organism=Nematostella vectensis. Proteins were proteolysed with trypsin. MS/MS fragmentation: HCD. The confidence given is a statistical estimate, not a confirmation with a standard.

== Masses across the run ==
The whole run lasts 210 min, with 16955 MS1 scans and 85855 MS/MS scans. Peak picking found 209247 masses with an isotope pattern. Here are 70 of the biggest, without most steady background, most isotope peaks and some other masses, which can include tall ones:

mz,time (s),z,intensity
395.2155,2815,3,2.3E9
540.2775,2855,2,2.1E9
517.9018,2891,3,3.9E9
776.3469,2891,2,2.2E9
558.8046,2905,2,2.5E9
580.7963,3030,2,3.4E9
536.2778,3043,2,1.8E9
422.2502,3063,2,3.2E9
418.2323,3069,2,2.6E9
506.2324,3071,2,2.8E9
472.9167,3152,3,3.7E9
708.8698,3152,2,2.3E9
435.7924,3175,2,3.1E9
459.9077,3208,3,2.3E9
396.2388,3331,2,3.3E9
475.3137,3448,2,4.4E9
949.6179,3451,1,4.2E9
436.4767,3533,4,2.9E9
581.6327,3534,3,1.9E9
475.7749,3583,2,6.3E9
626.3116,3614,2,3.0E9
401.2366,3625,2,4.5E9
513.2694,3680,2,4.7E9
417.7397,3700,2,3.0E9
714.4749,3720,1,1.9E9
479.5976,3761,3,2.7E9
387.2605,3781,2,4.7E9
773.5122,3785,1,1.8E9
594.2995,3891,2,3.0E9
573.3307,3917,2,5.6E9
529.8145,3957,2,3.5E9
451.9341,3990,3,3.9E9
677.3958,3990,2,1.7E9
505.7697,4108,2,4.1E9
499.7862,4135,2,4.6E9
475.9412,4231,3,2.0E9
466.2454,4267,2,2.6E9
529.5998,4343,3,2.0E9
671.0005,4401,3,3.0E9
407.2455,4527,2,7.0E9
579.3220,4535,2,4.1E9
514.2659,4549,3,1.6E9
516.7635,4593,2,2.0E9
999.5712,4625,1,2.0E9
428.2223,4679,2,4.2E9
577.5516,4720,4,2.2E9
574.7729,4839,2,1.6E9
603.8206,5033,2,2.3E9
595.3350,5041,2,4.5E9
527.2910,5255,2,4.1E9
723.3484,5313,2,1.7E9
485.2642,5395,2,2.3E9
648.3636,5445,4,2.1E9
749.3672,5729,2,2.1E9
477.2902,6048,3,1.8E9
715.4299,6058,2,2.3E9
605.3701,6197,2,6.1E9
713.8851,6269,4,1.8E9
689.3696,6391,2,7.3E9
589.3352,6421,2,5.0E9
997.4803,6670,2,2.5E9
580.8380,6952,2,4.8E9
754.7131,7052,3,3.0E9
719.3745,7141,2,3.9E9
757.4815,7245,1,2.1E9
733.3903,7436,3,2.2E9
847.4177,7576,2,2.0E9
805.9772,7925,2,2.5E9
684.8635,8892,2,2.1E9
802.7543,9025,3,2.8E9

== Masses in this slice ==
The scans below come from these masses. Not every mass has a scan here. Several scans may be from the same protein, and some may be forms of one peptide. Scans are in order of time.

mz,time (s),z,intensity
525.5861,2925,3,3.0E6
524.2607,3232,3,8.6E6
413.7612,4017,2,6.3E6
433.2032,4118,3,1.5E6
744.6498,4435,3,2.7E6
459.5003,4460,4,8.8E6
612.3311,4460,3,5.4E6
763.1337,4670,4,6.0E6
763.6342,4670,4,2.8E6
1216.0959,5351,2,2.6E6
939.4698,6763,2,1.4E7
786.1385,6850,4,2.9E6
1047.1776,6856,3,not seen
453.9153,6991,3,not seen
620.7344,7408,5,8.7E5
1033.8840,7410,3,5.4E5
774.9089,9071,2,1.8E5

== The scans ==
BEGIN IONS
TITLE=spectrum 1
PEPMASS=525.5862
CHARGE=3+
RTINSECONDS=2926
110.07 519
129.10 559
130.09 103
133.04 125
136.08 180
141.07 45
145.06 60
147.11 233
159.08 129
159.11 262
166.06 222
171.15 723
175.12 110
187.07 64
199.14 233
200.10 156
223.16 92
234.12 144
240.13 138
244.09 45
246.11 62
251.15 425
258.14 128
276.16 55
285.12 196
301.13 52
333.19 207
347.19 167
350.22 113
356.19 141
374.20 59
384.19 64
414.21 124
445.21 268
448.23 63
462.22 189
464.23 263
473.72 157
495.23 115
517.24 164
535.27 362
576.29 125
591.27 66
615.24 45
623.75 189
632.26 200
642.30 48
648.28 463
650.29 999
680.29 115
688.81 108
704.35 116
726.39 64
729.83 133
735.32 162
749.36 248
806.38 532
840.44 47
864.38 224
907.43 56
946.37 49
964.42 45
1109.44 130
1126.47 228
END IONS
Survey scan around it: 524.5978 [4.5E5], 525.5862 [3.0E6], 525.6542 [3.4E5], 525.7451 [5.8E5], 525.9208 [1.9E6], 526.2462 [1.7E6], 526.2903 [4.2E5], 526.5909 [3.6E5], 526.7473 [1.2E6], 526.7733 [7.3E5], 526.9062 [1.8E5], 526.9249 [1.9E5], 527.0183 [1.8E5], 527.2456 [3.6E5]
Proposed peptide: VVIHYNNSGEDAEK (very high, 99%)
Protein: Pteridine reductase (NEMVEDRAFT_v1g203195, A7RWI1)
Peak assignments: 147.11 (y_1) | 276.16 (y_2) | 347.19 (y_3) | 462.22 (y_4) | 591.27 (y_5) | 648.28 (y_6) | 735.32 (y_7) | 1126.47 (y_10) | 632.26 (y_11++) | 688.81 (y_12++) | 199.14 (b_2) | 726.39 (b_6) | 840.44 (b_7) | 129.10 (y_1-H2O) | 130.09 (y_1-NH3) | 258.14 (y_2-H2O) | 946.37 (y_9-NH3) | 1109.44 (y_10-NH3) | 623.75 (y_11-NH3++) | 680.29 (y_12-NH3++) | 729.83 (y_13-NH3++) | 171.15 (a_2) | 145.06 (int. SG) | 159.08 (int. GE-CO) | 187.07 (int. GE) | 223.16 (int. IH-CO) | 251.15 (int. IH) | 301.13 (int. HY) | 350.22 (int. VIH) | 414.21 (int. IHY) | 110.07 (H immonium) | 136.08 (Y immonium)

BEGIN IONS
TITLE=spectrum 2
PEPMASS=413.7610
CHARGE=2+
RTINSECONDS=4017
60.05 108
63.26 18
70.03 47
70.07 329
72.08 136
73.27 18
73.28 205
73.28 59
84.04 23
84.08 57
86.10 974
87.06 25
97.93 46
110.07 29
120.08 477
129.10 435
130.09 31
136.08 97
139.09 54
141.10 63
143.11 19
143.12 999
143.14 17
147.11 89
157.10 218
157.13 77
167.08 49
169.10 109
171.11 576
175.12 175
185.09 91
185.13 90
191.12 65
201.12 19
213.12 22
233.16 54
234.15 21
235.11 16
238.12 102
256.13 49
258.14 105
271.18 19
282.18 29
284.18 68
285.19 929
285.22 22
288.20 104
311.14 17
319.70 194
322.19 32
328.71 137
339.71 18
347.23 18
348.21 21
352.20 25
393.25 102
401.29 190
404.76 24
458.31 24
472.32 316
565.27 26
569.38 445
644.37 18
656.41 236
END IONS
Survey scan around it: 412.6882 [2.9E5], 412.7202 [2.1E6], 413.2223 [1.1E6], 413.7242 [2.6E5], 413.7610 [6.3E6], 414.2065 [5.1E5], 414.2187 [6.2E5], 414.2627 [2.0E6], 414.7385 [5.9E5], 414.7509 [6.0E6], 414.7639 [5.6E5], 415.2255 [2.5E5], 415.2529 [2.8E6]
Proposed peptide: GLSPAILR (very high, 99%)
Protein: Heparanase (NEMVEDRAFT_v1g132247, A7SUG9)
Peak assignments: 175.12 (y_1) | 288.20 (y_2) | 401.29 (y_3) | 472.32 (y_4) | 569.38 (y_5) | 285.19 (y_5++) | 656.41 (y_6) | 328.71 (y_6++) | 171.11 (b_2) | 258.14 (b_3) | 271.18 (y_2-NH3) | 319.70 (y_6-H2O++) | 143.12 (a_2) | 404.76 (precursor-H2O++) | 141.10 (int. PA-CO) | 157.10 (int. SP-CO) | 157.13 (int. AI-CO) | 167.08 (int. SP-H2O) | 169.10 (int. PA) | 185.09 (int. SP) | 185.13 (int. AI) | 201.12 (int. LS) | 238.12 (int. SPA-H2O) | 256.13 (int. SPA) | 282.18 (int. PAI) | 60.05 (S immonium) | 70.07 (P immonium) | 86.10 (L/I immonium)

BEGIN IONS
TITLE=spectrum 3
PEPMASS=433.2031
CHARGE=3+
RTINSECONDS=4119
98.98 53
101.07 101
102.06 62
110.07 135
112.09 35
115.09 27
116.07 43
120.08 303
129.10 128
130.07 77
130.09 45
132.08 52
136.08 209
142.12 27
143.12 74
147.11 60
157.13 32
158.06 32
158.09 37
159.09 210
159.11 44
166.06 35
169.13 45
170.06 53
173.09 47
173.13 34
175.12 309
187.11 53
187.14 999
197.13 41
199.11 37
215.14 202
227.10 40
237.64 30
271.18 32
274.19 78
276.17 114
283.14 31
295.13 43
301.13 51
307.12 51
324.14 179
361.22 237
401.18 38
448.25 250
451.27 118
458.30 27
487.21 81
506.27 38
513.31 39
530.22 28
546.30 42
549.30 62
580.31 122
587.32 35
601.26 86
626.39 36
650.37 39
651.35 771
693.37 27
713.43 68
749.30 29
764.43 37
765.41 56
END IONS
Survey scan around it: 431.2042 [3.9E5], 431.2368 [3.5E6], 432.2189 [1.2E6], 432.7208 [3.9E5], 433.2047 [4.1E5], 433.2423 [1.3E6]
Proposed peptide: WHYFDTSSVR (very high, 99%)
Protein: Heparanase (NEMVEDRAFT_v1g132247, A7SUG9)
Peak assignments: 175.12 (y_1) | 274.19 (y_2) | 361.22 (y_3) | 448.25 (y_4) | 549.30 (y_5) | 324.14 (b_2) | 487.21 (b_3) | 749.30 (b_5) | 158.09 (y_1-NH3) | 110.07 (H immonium) | 112.09 (R-NH3 immonium) | 120.08 (F immonium) | 136.08 (Y immonium) | 159.09 (W immonium)
Apparently also in the isolation window: TLAEYLR/2 at m/z 433.24, with 215.14 (b_2) | 451.27 (y_3) | 580.31 (y_4) | 651.35 (y_5) | 764.43 (y_6)

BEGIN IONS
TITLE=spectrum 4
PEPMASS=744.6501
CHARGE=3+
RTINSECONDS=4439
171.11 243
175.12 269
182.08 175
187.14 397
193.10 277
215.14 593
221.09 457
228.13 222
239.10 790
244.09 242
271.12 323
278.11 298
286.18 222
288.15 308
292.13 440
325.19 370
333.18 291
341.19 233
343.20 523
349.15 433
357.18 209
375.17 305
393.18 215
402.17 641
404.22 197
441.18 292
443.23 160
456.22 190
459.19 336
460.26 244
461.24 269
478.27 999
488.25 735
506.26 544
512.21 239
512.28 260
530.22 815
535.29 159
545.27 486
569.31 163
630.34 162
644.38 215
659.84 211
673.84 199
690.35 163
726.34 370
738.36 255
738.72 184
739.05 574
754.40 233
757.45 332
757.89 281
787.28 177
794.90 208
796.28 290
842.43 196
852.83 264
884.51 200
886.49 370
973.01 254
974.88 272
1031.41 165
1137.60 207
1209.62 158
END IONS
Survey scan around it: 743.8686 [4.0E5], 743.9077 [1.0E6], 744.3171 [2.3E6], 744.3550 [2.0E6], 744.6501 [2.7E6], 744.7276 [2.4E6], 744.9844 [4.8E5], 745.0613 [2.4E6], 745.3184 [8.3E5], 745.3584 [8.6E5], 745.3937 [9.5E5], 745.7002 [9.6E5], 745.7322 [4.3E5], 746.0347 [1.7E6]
Proposed peptide: GILNEIEDDC[Carbamidomethyl]NSHYDDGHK picked at isotope +1 (moderate, 65%)
Protein: Pteridine reductase (NEMVEDRAFT_v1g203195, A7RWI1), if the peptide is right
Peak assignments: 341.19 (y_3) | 456.22 (y_4) | 796.28 (y_13++) | 852.83 (y_14++) | 171.11 (b_2) | 787.28 (y_13-H2O++)

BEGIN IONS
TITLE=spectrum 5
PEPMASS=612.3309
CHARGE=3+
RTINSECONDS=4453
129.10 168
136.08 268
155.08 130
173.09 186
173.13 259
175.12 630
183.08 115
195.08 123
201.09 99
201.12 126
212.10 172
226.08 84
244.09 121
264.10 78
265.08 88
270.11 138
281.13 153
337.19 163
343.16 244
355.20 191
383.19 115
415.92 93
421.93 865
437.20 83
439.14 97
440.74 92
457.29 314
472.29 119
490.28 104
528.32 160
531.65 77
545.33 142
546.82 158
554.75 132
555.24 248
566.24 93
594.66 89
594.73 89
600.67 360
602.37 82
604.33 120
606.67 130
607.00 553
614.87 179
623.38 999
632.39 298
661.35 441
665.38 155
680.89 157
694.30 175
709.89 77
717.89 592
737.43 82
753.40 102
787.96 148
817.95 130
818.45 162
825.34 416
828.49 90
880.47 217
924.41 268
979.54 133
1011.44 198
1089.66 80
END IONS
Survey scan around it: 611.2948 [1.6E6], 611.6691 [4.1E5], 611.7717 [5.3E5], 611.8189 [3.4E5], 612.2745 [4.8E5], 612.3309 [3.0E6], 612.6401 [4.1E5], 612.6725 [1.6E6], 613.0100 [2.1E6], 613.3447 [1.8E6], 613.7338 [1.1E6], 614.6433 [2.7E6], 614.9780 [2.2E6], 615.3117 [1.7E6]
Proposed peptide: EASILNDIVSQHAPGKR (very high, 99%)
Protein: Heparanase (NEMVEDRAFT_v1g132247, A7SUG9)
Peak assignments: 175.12 (y_1) | 457.29 (y_4) | 528.32 (y_5) | 665.38 (y_6) | 880.47 (y_8) | 440.74 (y_8++) | 979.54 (y_9) | 490.28 (y_9++) | 546.82 (y_10++) | 604.33 (y_11++) | 661.35 (y_12++) | 717.89 (y_13++) | 817.95 (y_15++) | 201.09 (b_2) | 183.08 (b_2-H2O) | 270.11 (b_3-H2O) | 383.19 (b_4-H2O) | 173.09 (a_2) | 343.16 (int. LND) | 818.45 (y_15++ isotope)

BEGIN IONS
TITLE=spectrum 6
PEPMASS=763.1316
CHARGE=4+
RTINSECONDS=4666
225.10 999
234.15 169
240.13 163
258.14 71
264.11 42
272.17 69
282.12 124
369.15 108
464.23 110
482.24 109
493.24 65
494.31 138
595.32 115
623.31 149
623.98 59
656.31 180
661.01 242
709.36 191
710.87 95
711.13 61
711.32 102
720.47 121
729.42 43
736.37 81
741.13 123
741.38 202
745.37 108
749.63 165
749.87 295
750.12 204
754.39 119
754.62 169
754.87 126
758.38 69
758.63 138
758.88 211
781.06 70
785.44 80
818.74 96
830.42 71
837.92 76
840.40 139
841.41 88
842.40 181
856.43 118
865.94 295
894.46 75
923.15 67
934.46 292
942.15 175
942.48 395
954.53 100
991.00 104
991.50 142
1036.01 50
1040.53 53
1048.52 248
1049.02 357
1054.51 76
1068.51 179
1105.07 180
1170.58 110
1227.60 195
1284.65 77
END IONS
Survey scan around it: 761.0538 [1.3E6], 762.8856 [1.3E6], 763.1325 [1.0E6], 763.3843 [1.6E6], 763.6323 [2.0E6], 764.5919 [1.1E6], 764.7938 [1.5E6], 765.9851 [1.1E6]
Proposed peptide: SHGSIINMIDIHAERPLANHSVYC[Carbamidomethyl]VSK picked at isotope +1 (very high, 99%)
Protein: Pteridine reductase (NEMVEDRAFT_v1g203195, A7RWI1)
Peak assignments: 234.15 (y_2) | 493.24 (y_4) | 656.31 (y_5) | 842.40 (y_7) | 830.42 (y_14++) | 865.94 (y_15++) | 934.46 (y_16++) | 623.31 (y_16+++) | 991.00 (y_17++) | 661.01 (y_17+++) | 1048.52 (y_18++) | 1105.07 (y_19++) | 1170.58 (y_20++) | 1227.60 (y_21++) | 818.74 (y_21+++) | 856.43 (y_22+++) | 923.15 (y_24+++) | 942.15 (y_25+++) | 741.13 (y_26++++) | 225.10 (b_2) | 282.12 (b_3) | 369.15 (b_4) | 482.24 (b_5) | 595.32 (b_6) | 709.36 (b_7) | 840.40 (b_8) | 1068.51 (b_10) | 837.92 (b_15++) | 736.37 (b_20+++) | 264.11 (b_3-H2O) | 464.23 (b_5-H2O) | 758.38 (precursor-H2O++++) | 758.63 (precursor-NH3++++) | 240.13 (int. GSI-H2O) | 258.14 (int. GSI) | 741.38 (y_26++++ isotope) | 758.88 (precursor-NH3++++ isotope) | 942.48 (y_25+++ isotope) | 991.50 (y_17++ isotope) | 1049.02 (y_18++ isotope)

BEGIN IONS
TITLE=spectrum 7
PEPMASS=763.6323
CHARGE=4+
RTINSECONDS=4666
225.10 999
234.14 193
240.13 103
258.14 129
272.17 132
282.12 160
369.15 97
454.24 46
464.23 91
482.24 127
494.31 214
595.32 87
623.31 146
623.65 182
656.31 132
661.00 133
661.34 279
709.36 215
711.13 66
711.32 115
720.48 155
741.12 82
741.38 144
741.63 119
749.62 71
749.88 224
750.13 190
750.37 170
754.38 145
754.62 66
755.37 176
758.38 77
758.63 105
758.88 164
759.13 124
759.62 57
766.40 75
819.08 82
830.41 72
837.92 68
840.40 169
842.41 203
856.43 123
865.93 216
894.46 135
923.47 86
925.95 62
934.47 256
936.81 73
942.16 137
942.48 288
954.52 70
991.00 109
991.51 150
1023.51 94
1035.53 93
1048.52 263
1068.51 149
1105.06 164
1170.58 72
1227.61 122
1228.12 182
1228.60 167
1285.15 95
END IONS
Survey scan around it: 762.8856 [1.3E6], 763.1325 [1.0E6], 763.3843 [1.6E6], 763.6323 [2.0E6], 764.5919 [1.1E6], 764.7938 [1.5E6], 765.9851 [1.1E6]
Proposed peptide: SHGSIINMIDIHAERPLANHSVYC[Carbamidomethyl]VSK picked at isotope +3 (very high, 99%)
Protein: Pteridine reductase (NEMVEDRAFT_v1g203195, A7RWI1)
Peak assignments: 234.14 (y_2) | 656.31 (y_5) | 755.37 (y_6) | 842.41 (y_7) | 830.41 (y_14++) | 865.93 (y_15++) | 934.47 (y_16++) | 623.31 (y_16+++) | 991.00 (y_17++) | 661.00 (y_17+++) | 1048.52 (y_18++) | 1105.06 (y_19++) | 1170.58 (y_20++) | 1227.61 (y_21++) | 856.43 (y_22+++) | 942.16 (y_25+++) | 741.12 (y_26++++) | 225.10 (b_2) | 282.12 (b_3) | 369.15 (b_4) | 482.24 (b_5) | 595.32 (b_6) | 709.36 (b_7) | 840.40 (b_8) | 1068.51 (b_10) | 837.92 (b_15++) | 1035.53 (b_19++) | 925.95 (y_16-NH3++) | 464.23 (b_5-H2O) | 454.24 (a_5) | 758.38 (precursor-H2O++++) | 758.63 (precursor-NH3++++) | 240.13 (int. GSI-H2O) | 258.14 (int. GSI) | 623.65 (y_16+++ isotope) | 758.88 (precursor-NH3++++ isotope) | 759.13 (precursor-NH3++++ 2nd isotope) | 991.51 (y_17++ isotope)

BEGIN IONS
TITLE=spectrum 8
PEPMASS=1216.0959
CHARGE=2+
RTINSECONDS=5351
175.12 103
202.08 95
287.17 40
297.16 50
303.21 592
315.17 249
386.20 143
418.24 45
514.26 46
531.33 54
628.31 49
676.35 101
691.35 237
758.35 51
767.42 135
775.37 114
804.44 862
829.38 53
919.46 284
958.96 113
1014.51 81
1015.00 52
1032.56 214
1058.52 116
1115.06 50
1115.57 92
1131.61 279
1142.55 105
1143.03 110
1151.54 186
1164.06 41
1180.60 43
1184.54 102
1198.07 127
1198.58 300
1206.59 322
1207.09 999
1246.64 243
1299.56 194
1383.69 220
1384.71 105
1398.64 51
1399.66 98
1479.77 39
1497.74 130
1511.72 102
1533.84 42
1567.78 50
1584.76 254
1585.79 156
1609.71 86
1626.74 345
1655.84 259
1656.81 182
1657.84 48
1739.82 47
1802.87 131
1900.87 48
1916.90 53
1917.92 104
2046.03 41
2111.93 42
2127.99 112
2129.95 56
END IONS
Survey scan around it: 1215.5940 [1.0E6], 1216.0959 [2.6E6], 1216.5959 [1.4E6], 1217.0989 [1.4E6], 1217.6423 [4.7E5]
Proposed peptide: NSLAQNFASNHDVLDLC[Carbamidomethyl]IDRK picked at isotope +1 (very high, 99%)
Protein: Bleomycin hydrolase (NEMVEDRAFT_v1g86594, A7RM23)
Peak assignments: 303.21 (y_2) | 418.24 (y_3) | 531.33 (y_4) | 691.35 (y_5) | 804.44 (y_6) | 919.46 (y_7) | 1032.56 (y_8) | 1131.61 (y_9) | 1246.64 (y_10) | 1383.69 (y_11) | 1497.74 (y_12) | 1584.76 (y_13) | 1655.84 (y_14) | 1802.87 (y_15) | 1916.90 (y_16) | 958.96 (y_16++) | 1058.52 (y_18++) | 1115.06 (y_19++) | 202.08 (b_2) | 315.17 (b_3) | 386.20 (b_4) | 514.26 (b_5) | 628.31 (b_6) | 775.37 (b_7) | 1184.54 (b_11) | 1299.56 (b_12) | 1398.64 (b_13) | 1511.72 (b_14) | 1626.74 (b_15) | 1739.82 (b_16) | 2127.99 (b_19) | 1142.55 (b_20++) | 1567.78 (y_13-NH3) | 297.16 (b_3-H2O) | 758.35 (b_7-NH3) | 829.38 (b_8-NH3) | 1609.71 (b_15-NH3) | 287.17 (a_3) | 1206.59 (precursor-H2O++) | 1207.09 (precursor-NH3++) | 1115.57 (y_19++ isotope)

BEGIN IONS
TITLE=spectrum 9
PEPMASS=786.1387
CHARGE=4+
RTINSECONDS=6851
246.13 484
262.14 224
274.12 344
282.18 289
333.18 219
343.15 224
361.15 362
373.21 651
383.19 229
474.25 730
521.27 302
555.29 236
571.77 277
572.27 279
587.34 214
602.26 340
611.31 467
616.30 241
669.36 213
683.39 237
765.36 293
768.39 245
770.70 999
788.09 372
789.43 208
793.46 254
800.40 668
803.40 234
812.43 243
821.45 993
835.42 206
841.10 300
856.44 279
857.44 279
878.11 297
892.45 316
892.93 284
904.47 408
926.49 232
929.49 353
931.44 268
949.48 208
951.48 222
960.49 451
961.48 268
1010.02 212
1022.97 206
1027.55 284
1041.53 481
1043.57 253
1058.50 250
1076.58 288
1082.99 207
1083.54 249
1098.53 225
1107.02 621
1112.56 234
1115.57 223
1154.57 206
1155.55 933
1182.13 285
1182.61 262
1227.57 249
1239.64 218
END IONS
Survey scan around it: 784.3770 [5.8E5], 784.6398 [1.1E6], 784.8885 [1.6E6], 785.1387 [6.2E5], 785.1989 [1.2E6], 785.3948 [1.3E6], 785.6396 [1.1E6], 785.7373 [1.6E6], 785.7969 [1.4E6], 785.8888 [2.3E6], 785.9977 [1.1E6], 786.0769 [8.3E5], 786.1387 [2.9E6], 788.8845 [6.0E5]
Proposed peptide: IVSIC[Carbamidomethyl]IGSPPANFTWEYYDKDKNFFK picked at isotope +2 (high, 90%)
Protein: Bleomycin hydrolase (NEMVEDRAFT_v1g86594, A7RM23)
Peak assignments: 555.29 (y_4) | 683.39 (y_5) | 926.49 (y_7) | 1041.53 (y_8) | 521.27 (y_8++) | 1022.97 (y_15++) | 1058.50 (y_16++) | 1107.02 (y_17++) | 1155.55 (y_18++) | 770.70 (y_18+++) | 1227.57 (y_20++) | 1098.53 (y_17-NH3++) | 282.18 (b_3-H2O) | 812.43 (b_8-H2O) | 343.15 (int. SIC[Carbamidomethyl]-H2O) | 361.15 (int. SIC[Carbamidomethyl])

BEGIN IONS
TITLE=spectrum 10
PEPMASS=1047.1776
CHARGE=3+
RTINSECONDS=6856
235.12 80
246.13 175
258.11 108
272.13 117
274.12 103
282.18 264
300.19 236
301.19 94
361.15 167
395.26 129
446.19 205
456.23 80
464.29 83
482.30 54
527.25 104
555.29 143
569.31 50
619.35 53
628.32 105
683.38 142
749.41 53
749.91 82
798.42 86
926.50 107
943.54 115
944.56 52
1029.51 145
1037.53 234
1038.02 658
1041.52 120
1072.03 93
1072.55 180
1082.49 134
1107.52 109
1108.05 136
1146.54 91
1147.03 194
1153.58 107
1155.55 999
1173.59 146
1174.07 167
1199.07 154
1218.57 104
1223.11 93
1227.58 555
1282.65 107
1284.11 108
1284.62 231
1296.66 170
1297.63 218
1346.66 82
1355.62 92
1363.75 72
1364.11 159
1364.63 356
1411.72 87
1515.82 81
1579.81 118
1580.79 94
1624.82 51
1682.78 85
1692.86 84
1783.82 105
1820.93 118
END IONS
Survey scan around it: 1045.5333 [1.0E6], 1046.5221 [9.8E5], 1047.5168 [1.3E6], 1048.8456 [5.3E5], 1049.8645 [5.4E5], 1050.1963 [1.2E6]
Proposed peptide: IVSIC[Carbamidomethyl]IGSPPANFTWEYYDKDKNFFK (very high, 99%)
Protein: Bleomycin hydrolase (NEMVEDRAFT_v1g86594, A7RM23)
Peak assignments: 555.29 (y_4) | 683.38 (y_5) | 798.42 (y_6) | 926.50 (y_7) | 1041.52 (y_8) | 1682.78 (y_12) | 1783.82 (y_13) | 1155.55 (y_18++) | 1199.07 (y_19++) | 1227.58 (y_20++) | 1284.11 (y_21++) | 1364.11 (y_22++) | 300.19 (b_3) | 1146.54 (y_18-H2O++) | 1147.03 (y_18-NH3++) | 1218.57 (y_20-H2O++) | 1355.62 (y_22-NH3++) | 282.18 (b_3-H2O) | 395.26 (b_4-H2O) | 1284.62 (b_22-NH3++) | 246.13 (int. IC[Carbamidomethyl]-CO) | 274.12 (int. IC[Carbamidomethyl]) | 361.15 (int. SIC[Carbamidomethyl])

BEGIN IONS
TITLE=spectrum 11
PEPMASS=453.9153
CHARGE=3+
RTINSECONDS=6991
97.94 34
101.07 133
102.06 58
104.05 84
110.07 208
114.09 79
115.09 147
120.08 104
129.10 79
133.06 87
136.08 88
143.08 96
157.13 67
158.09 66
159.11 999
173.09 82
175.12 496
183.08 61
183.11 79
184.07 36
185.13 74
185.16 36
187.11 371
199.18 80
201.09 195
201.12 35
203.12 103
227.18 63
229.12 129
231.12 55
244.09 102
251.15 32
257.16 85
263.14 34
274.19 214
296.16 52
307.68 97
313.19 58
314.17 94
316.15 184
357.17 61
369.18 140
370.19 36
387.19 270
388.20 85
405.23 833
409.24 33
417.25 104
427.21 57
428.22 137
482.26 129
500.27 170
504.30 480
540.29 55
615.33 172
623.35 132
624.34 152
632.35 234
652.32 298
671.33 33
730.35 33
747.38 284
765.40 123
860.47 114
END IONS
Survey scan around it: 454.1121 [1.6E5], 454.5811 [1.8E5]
Proposed peptide: SVEALLDQVMVR (very high, 99%)
Protein: small monomeric GTPase (NEMVEDRAFT_v1g227824, A7RER3)
Peak assignments: 175.12 (y_1) | 274.19 (y_2) | 405.23 (y_3) | 504.30 (y_4) | 632.35 (y_5) | 747.38 (y_6) | 860.47 (y_7) | 187.11 (b_2) | 316.15 (b_3) | 387.19 (b_4) | 500.27 (b_5) | 158.09 (y_1-NH3) | 257.16 (y_2-NH3) | 615.33 (y_5-NH3) | 730.35 (y_6-NH3) | 369.18 (b_4-H2O) | 482.26 (b_5-H2O) | 159.11 (a_2) | 157.13 (int. AL-CO) | 173.09 (int. EA-CO) | 183.08 (int. EA-H2O) | 185.13 (int. AL) | 199.18 (int. LL-CO) | 201.09 (int. EA) | 201.12 (int. VE-CO) | 203.12 (int. VM-CO) | 227.18 (int. LL) | 229.12 (int. VE) | 231.12 (int. VM) | 244.09 (int. DQ) | 296.16 (int. EAL-H2O) | 314.17 (int. EAL) | 357.17 (int. LDQ) | 101.07 (Q immonium) | 102.06 (E immonium) | 104.05 (M immonium)

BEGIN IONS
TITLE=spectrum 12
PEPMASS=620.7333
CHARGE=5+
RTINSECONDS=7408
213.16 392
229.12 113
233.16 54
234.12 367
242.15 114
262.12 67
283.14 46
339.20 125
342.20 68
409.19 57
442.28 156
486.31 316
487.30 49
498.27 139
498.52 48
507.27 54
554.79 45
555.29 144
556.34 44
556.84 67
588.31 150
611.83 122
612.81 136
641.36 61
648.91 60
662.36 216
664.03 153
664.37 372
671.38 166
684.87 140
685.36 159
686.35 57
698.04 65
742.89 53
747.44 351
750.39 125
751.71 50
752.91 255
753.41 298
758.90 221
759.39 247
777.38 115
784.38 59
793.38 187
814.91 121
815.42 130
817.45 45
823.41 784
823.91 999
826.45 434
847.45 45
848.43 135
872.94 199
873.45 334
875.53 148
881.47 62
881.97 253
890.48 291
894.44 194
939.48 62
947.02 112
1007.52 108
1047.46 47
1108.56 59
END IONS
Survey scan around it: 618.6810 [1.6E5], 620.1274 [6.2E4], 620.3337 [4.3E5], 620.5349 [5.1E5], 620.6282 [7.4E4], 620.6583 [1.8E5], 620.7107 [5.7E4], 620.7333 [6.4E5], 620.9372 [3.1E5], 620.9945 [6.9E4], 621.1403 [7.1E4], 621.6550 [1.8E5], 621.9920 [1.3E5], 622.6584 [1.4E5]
Proposed peptide: NFFKLEDITPLQFYTEHVKPLYNIK picked at isotope +2 (very high, 99%)
Protein: Bleomycin hydrolase (NEMVEDRAFT_v1g86594, A7RM23)
Peak assignments: 747.44 (y_6) | 875.53 (y_7) | 556.34 (y_9++) | 671.38 (y_11++) | 752.91 (y_12++) | 826.45 (y_13++) | 890.48 (y_14++) | 947.02 (y_15++) | 664.03 (y_16+++) | 262.12 (b_2) | 409.19 (b_3) | 894.44 (b_7) | 1007.52 (b_8) | 1108.56 (b_9) | 554.79 (b_9++) | 817.45 (y_13-H2O++) | 881.47 (y_14-H2O++) | 881.97 (y_14-NH3++) | 234.12 (a_2) | 339.20 (int. PLQ) | 555.29 (b_9++ isotope) | 556.84 (y_9++ isotope) | 664.37 (y_16+++ isotope) | 753.41 (y_12++ isotope)

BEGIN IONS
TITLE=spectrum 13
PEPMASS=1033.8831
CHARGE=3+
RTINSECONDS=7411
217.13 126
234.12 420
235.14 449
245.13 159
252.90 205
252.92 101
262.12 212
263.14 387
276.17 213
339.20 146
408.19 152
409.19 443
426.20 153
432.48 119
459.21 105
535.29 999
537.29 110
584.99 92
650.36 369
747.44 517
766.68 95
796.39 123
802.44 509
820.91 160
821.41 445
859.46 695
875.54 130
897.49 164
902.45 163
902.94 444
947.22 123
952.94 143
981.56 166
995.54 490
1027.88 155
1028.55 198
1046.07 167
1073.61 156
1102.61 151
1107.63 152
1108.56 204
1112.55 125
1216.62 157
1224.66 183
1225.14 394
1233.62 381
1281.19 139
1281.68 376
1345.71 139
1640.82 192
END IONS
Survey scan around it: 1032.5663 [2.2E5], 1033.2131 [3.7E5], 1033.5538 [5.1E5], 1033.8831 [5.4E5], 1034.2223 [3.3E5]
Proposed peptide: NFFKLEDITPLQFYTEHVKPLYNIK picked at isotope +2 (high, 90%)
Protein: Bleomycin hydrolase (NEMVEDRAFT_v1g86594, A7RM23)
Peak assignments: 747.44 (y_6) | 875.54 (y_7) | 995.54 (y_16++) | 1046.07 (y_17++) | 1102.61 (y_18++) | 1224.66 (y_20++) | 262.12 (b_2) | 409.19 (b_3) | 537.29 (b_4) | 650.36 (b_5) | 1108.56 (b_9) | 1281.19 (b_21++) | 234.12 (a_2) | 339.20 (int. PLQ) | 459.21 (int. EDIT)

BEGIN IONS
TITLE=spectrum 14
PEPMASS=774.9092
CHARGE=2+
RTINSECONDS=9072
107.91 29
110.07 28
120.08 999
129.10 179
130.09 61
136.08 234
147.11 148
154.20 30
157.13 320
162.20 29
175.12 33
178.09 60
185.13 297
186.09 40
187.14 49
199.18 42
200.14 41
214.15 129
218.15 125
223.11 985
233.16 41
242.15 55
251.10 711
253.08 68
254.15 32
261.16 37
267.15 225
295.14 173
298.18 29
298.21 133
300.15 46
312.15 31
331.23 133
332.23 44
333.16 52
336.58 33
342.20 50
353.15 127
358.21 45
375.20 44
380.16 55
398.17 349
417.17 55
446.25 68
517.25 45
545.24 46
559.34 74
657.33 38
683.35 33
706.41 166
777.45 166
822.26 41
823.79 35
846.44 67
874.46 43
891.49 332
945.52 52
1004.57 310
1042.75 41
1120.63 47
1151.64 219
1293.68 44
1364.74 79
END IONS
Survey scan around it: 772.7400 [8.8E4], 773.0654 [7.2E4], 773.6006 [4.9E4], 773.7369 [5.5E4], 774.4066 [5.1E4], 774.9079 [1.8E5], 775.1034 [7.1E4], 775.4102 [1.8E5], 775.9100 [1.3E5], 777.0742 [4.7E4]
Proposed peptide: SYFFINAFLDLAK (very high, 99%)
Protein: Bleomycin hydrolase (NEMVEDRAFT_v1g86594, A7RM23)
Peak assignments: 147.11 (y_1) | 218.15 (y_2) | 331.23 (y_3) | 446.25 (y_4) | 559.34 (y_5) | 706.41 (y_6) | 777.45 (y_7) | 891.49 (y_8) | 1004.57 (y_9) | 1151.64 (y_10) | 251.10 (b_2) | 398.17 (b_3) | 545.24 (b_4) | 129.10 (y_1-H2O) | 130.09 (y_1-NH3) | 200.14 (y_2-H2O) | 874.46 (y_8-NH3) | 380.16 (b_3-H2O) | 223.11 (a_2) | 517.25 (a_4) | 157.13 (int. LA-CO) | 185.13 (int. LA) | 186.09 (int. NA) | 233.16 (int. FI-CO) | 261.16 (int. FI) | 267.15 (int. FF-CO) | 295.14 (int. FF) | 300.15 (int. DLA) | 333.16 (int. NAF) | 342.20 (int. LDL) | 120.08 (F immonium) | 136.08 (Y immonium)

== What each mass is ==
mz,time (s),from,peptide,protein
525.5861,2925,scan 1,VVIHYNNSGEDAEK,Pteridine reductase (A7RWI1)
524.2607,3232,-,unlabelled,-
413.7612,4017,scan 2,GLSPAILR,Heparanase (A7SUG9)
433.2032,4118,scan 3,WHYFDTSSVR,Heparanase (A7SUG9)
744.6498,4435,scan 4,GILNEIEDDC[Carbamidomethyl]NSHYDDGHK picked at isotope +1 (uncertain),"Pteridine reductase (A7RWI1), if the peptide is right"
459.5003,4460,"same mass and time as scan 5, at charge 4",EASILNDIVSQHAPGKR,Heparanase (A7SUG9)
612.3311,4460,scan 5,EASILNDIVSQHAPGKR,Heparanase (A7SUG9)
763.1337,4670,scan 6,SHGSIINMIDIHAERPLANHSVYC[Carbamidomethyl]VSK picked at isotope +1,Pteridine reductase (A7RWI1)
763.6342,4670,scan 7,SHGSIINMIDIHAERPLANHSVYC[Carbamidomethyl]VSK picked at isotope +3,Pteridine reductase (A7RWI1)
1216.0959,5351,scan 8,NSLAQNFASNHDVLDLC[Carbamidomethyl]IDRK picked at isotope +1,Bleomycin hydrolase (A7RM23)
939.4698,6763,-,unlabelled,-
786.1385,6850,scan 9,IVSIC[Carbamidomethyl]IGSPPANFTWEYYDKDKNFFK picked at isotope +2,Bleomycin hydrolase (A7RM23)
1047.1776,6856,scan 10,IVSIC[Carbamidomethyl]IGSPPANFTWEYYDKDKNFFK,Bleomycin hydrolase (A7RM23)
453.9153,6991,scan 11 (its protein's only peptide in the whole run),SVEALLDQVMVR,small monomeric GTPase (A7RER3) (rests on one peptide)
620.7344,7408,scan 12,NFFKLEDITPLQFYTEHVKPLYNIK picked at isotope +2,Bleomycin hydrolase (A7RM23)
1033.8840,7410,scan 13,NFFKLEDITPLQFYTEHVKPLYNIK picked at isotope +2,Bleomycin hydrolase (A7RM23)
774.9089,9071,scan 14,SYFFINAFLDLAK,Bleomycin hydrolase (A7RM23)

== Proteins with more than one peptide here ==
- Scans 1, 6 and 7: 2 peptides of Pteridine reductase (NEMVEDRAFT_v1g203195, A7RWI1). These scans cover residues 346-359 and 449-475 of its 560 residues. Scan 4 may belong here too.
- Scans 2, 3 and 5: 3 peptides of Heparanase (NEMVEDRAFT_v1g132247, A7SUG9). These scans cover residues 26-35, 42-49 and 255-271 of its 481 residues.
- Scans 8, 9, 10, 12, 13 and 14: 4 peptides of Bleomycin hydrolase (NEMVEDRAFT_v1g86594, A7RM23). These scans cover residues 28-48, 114-126 and 222-268 of its 474 residues.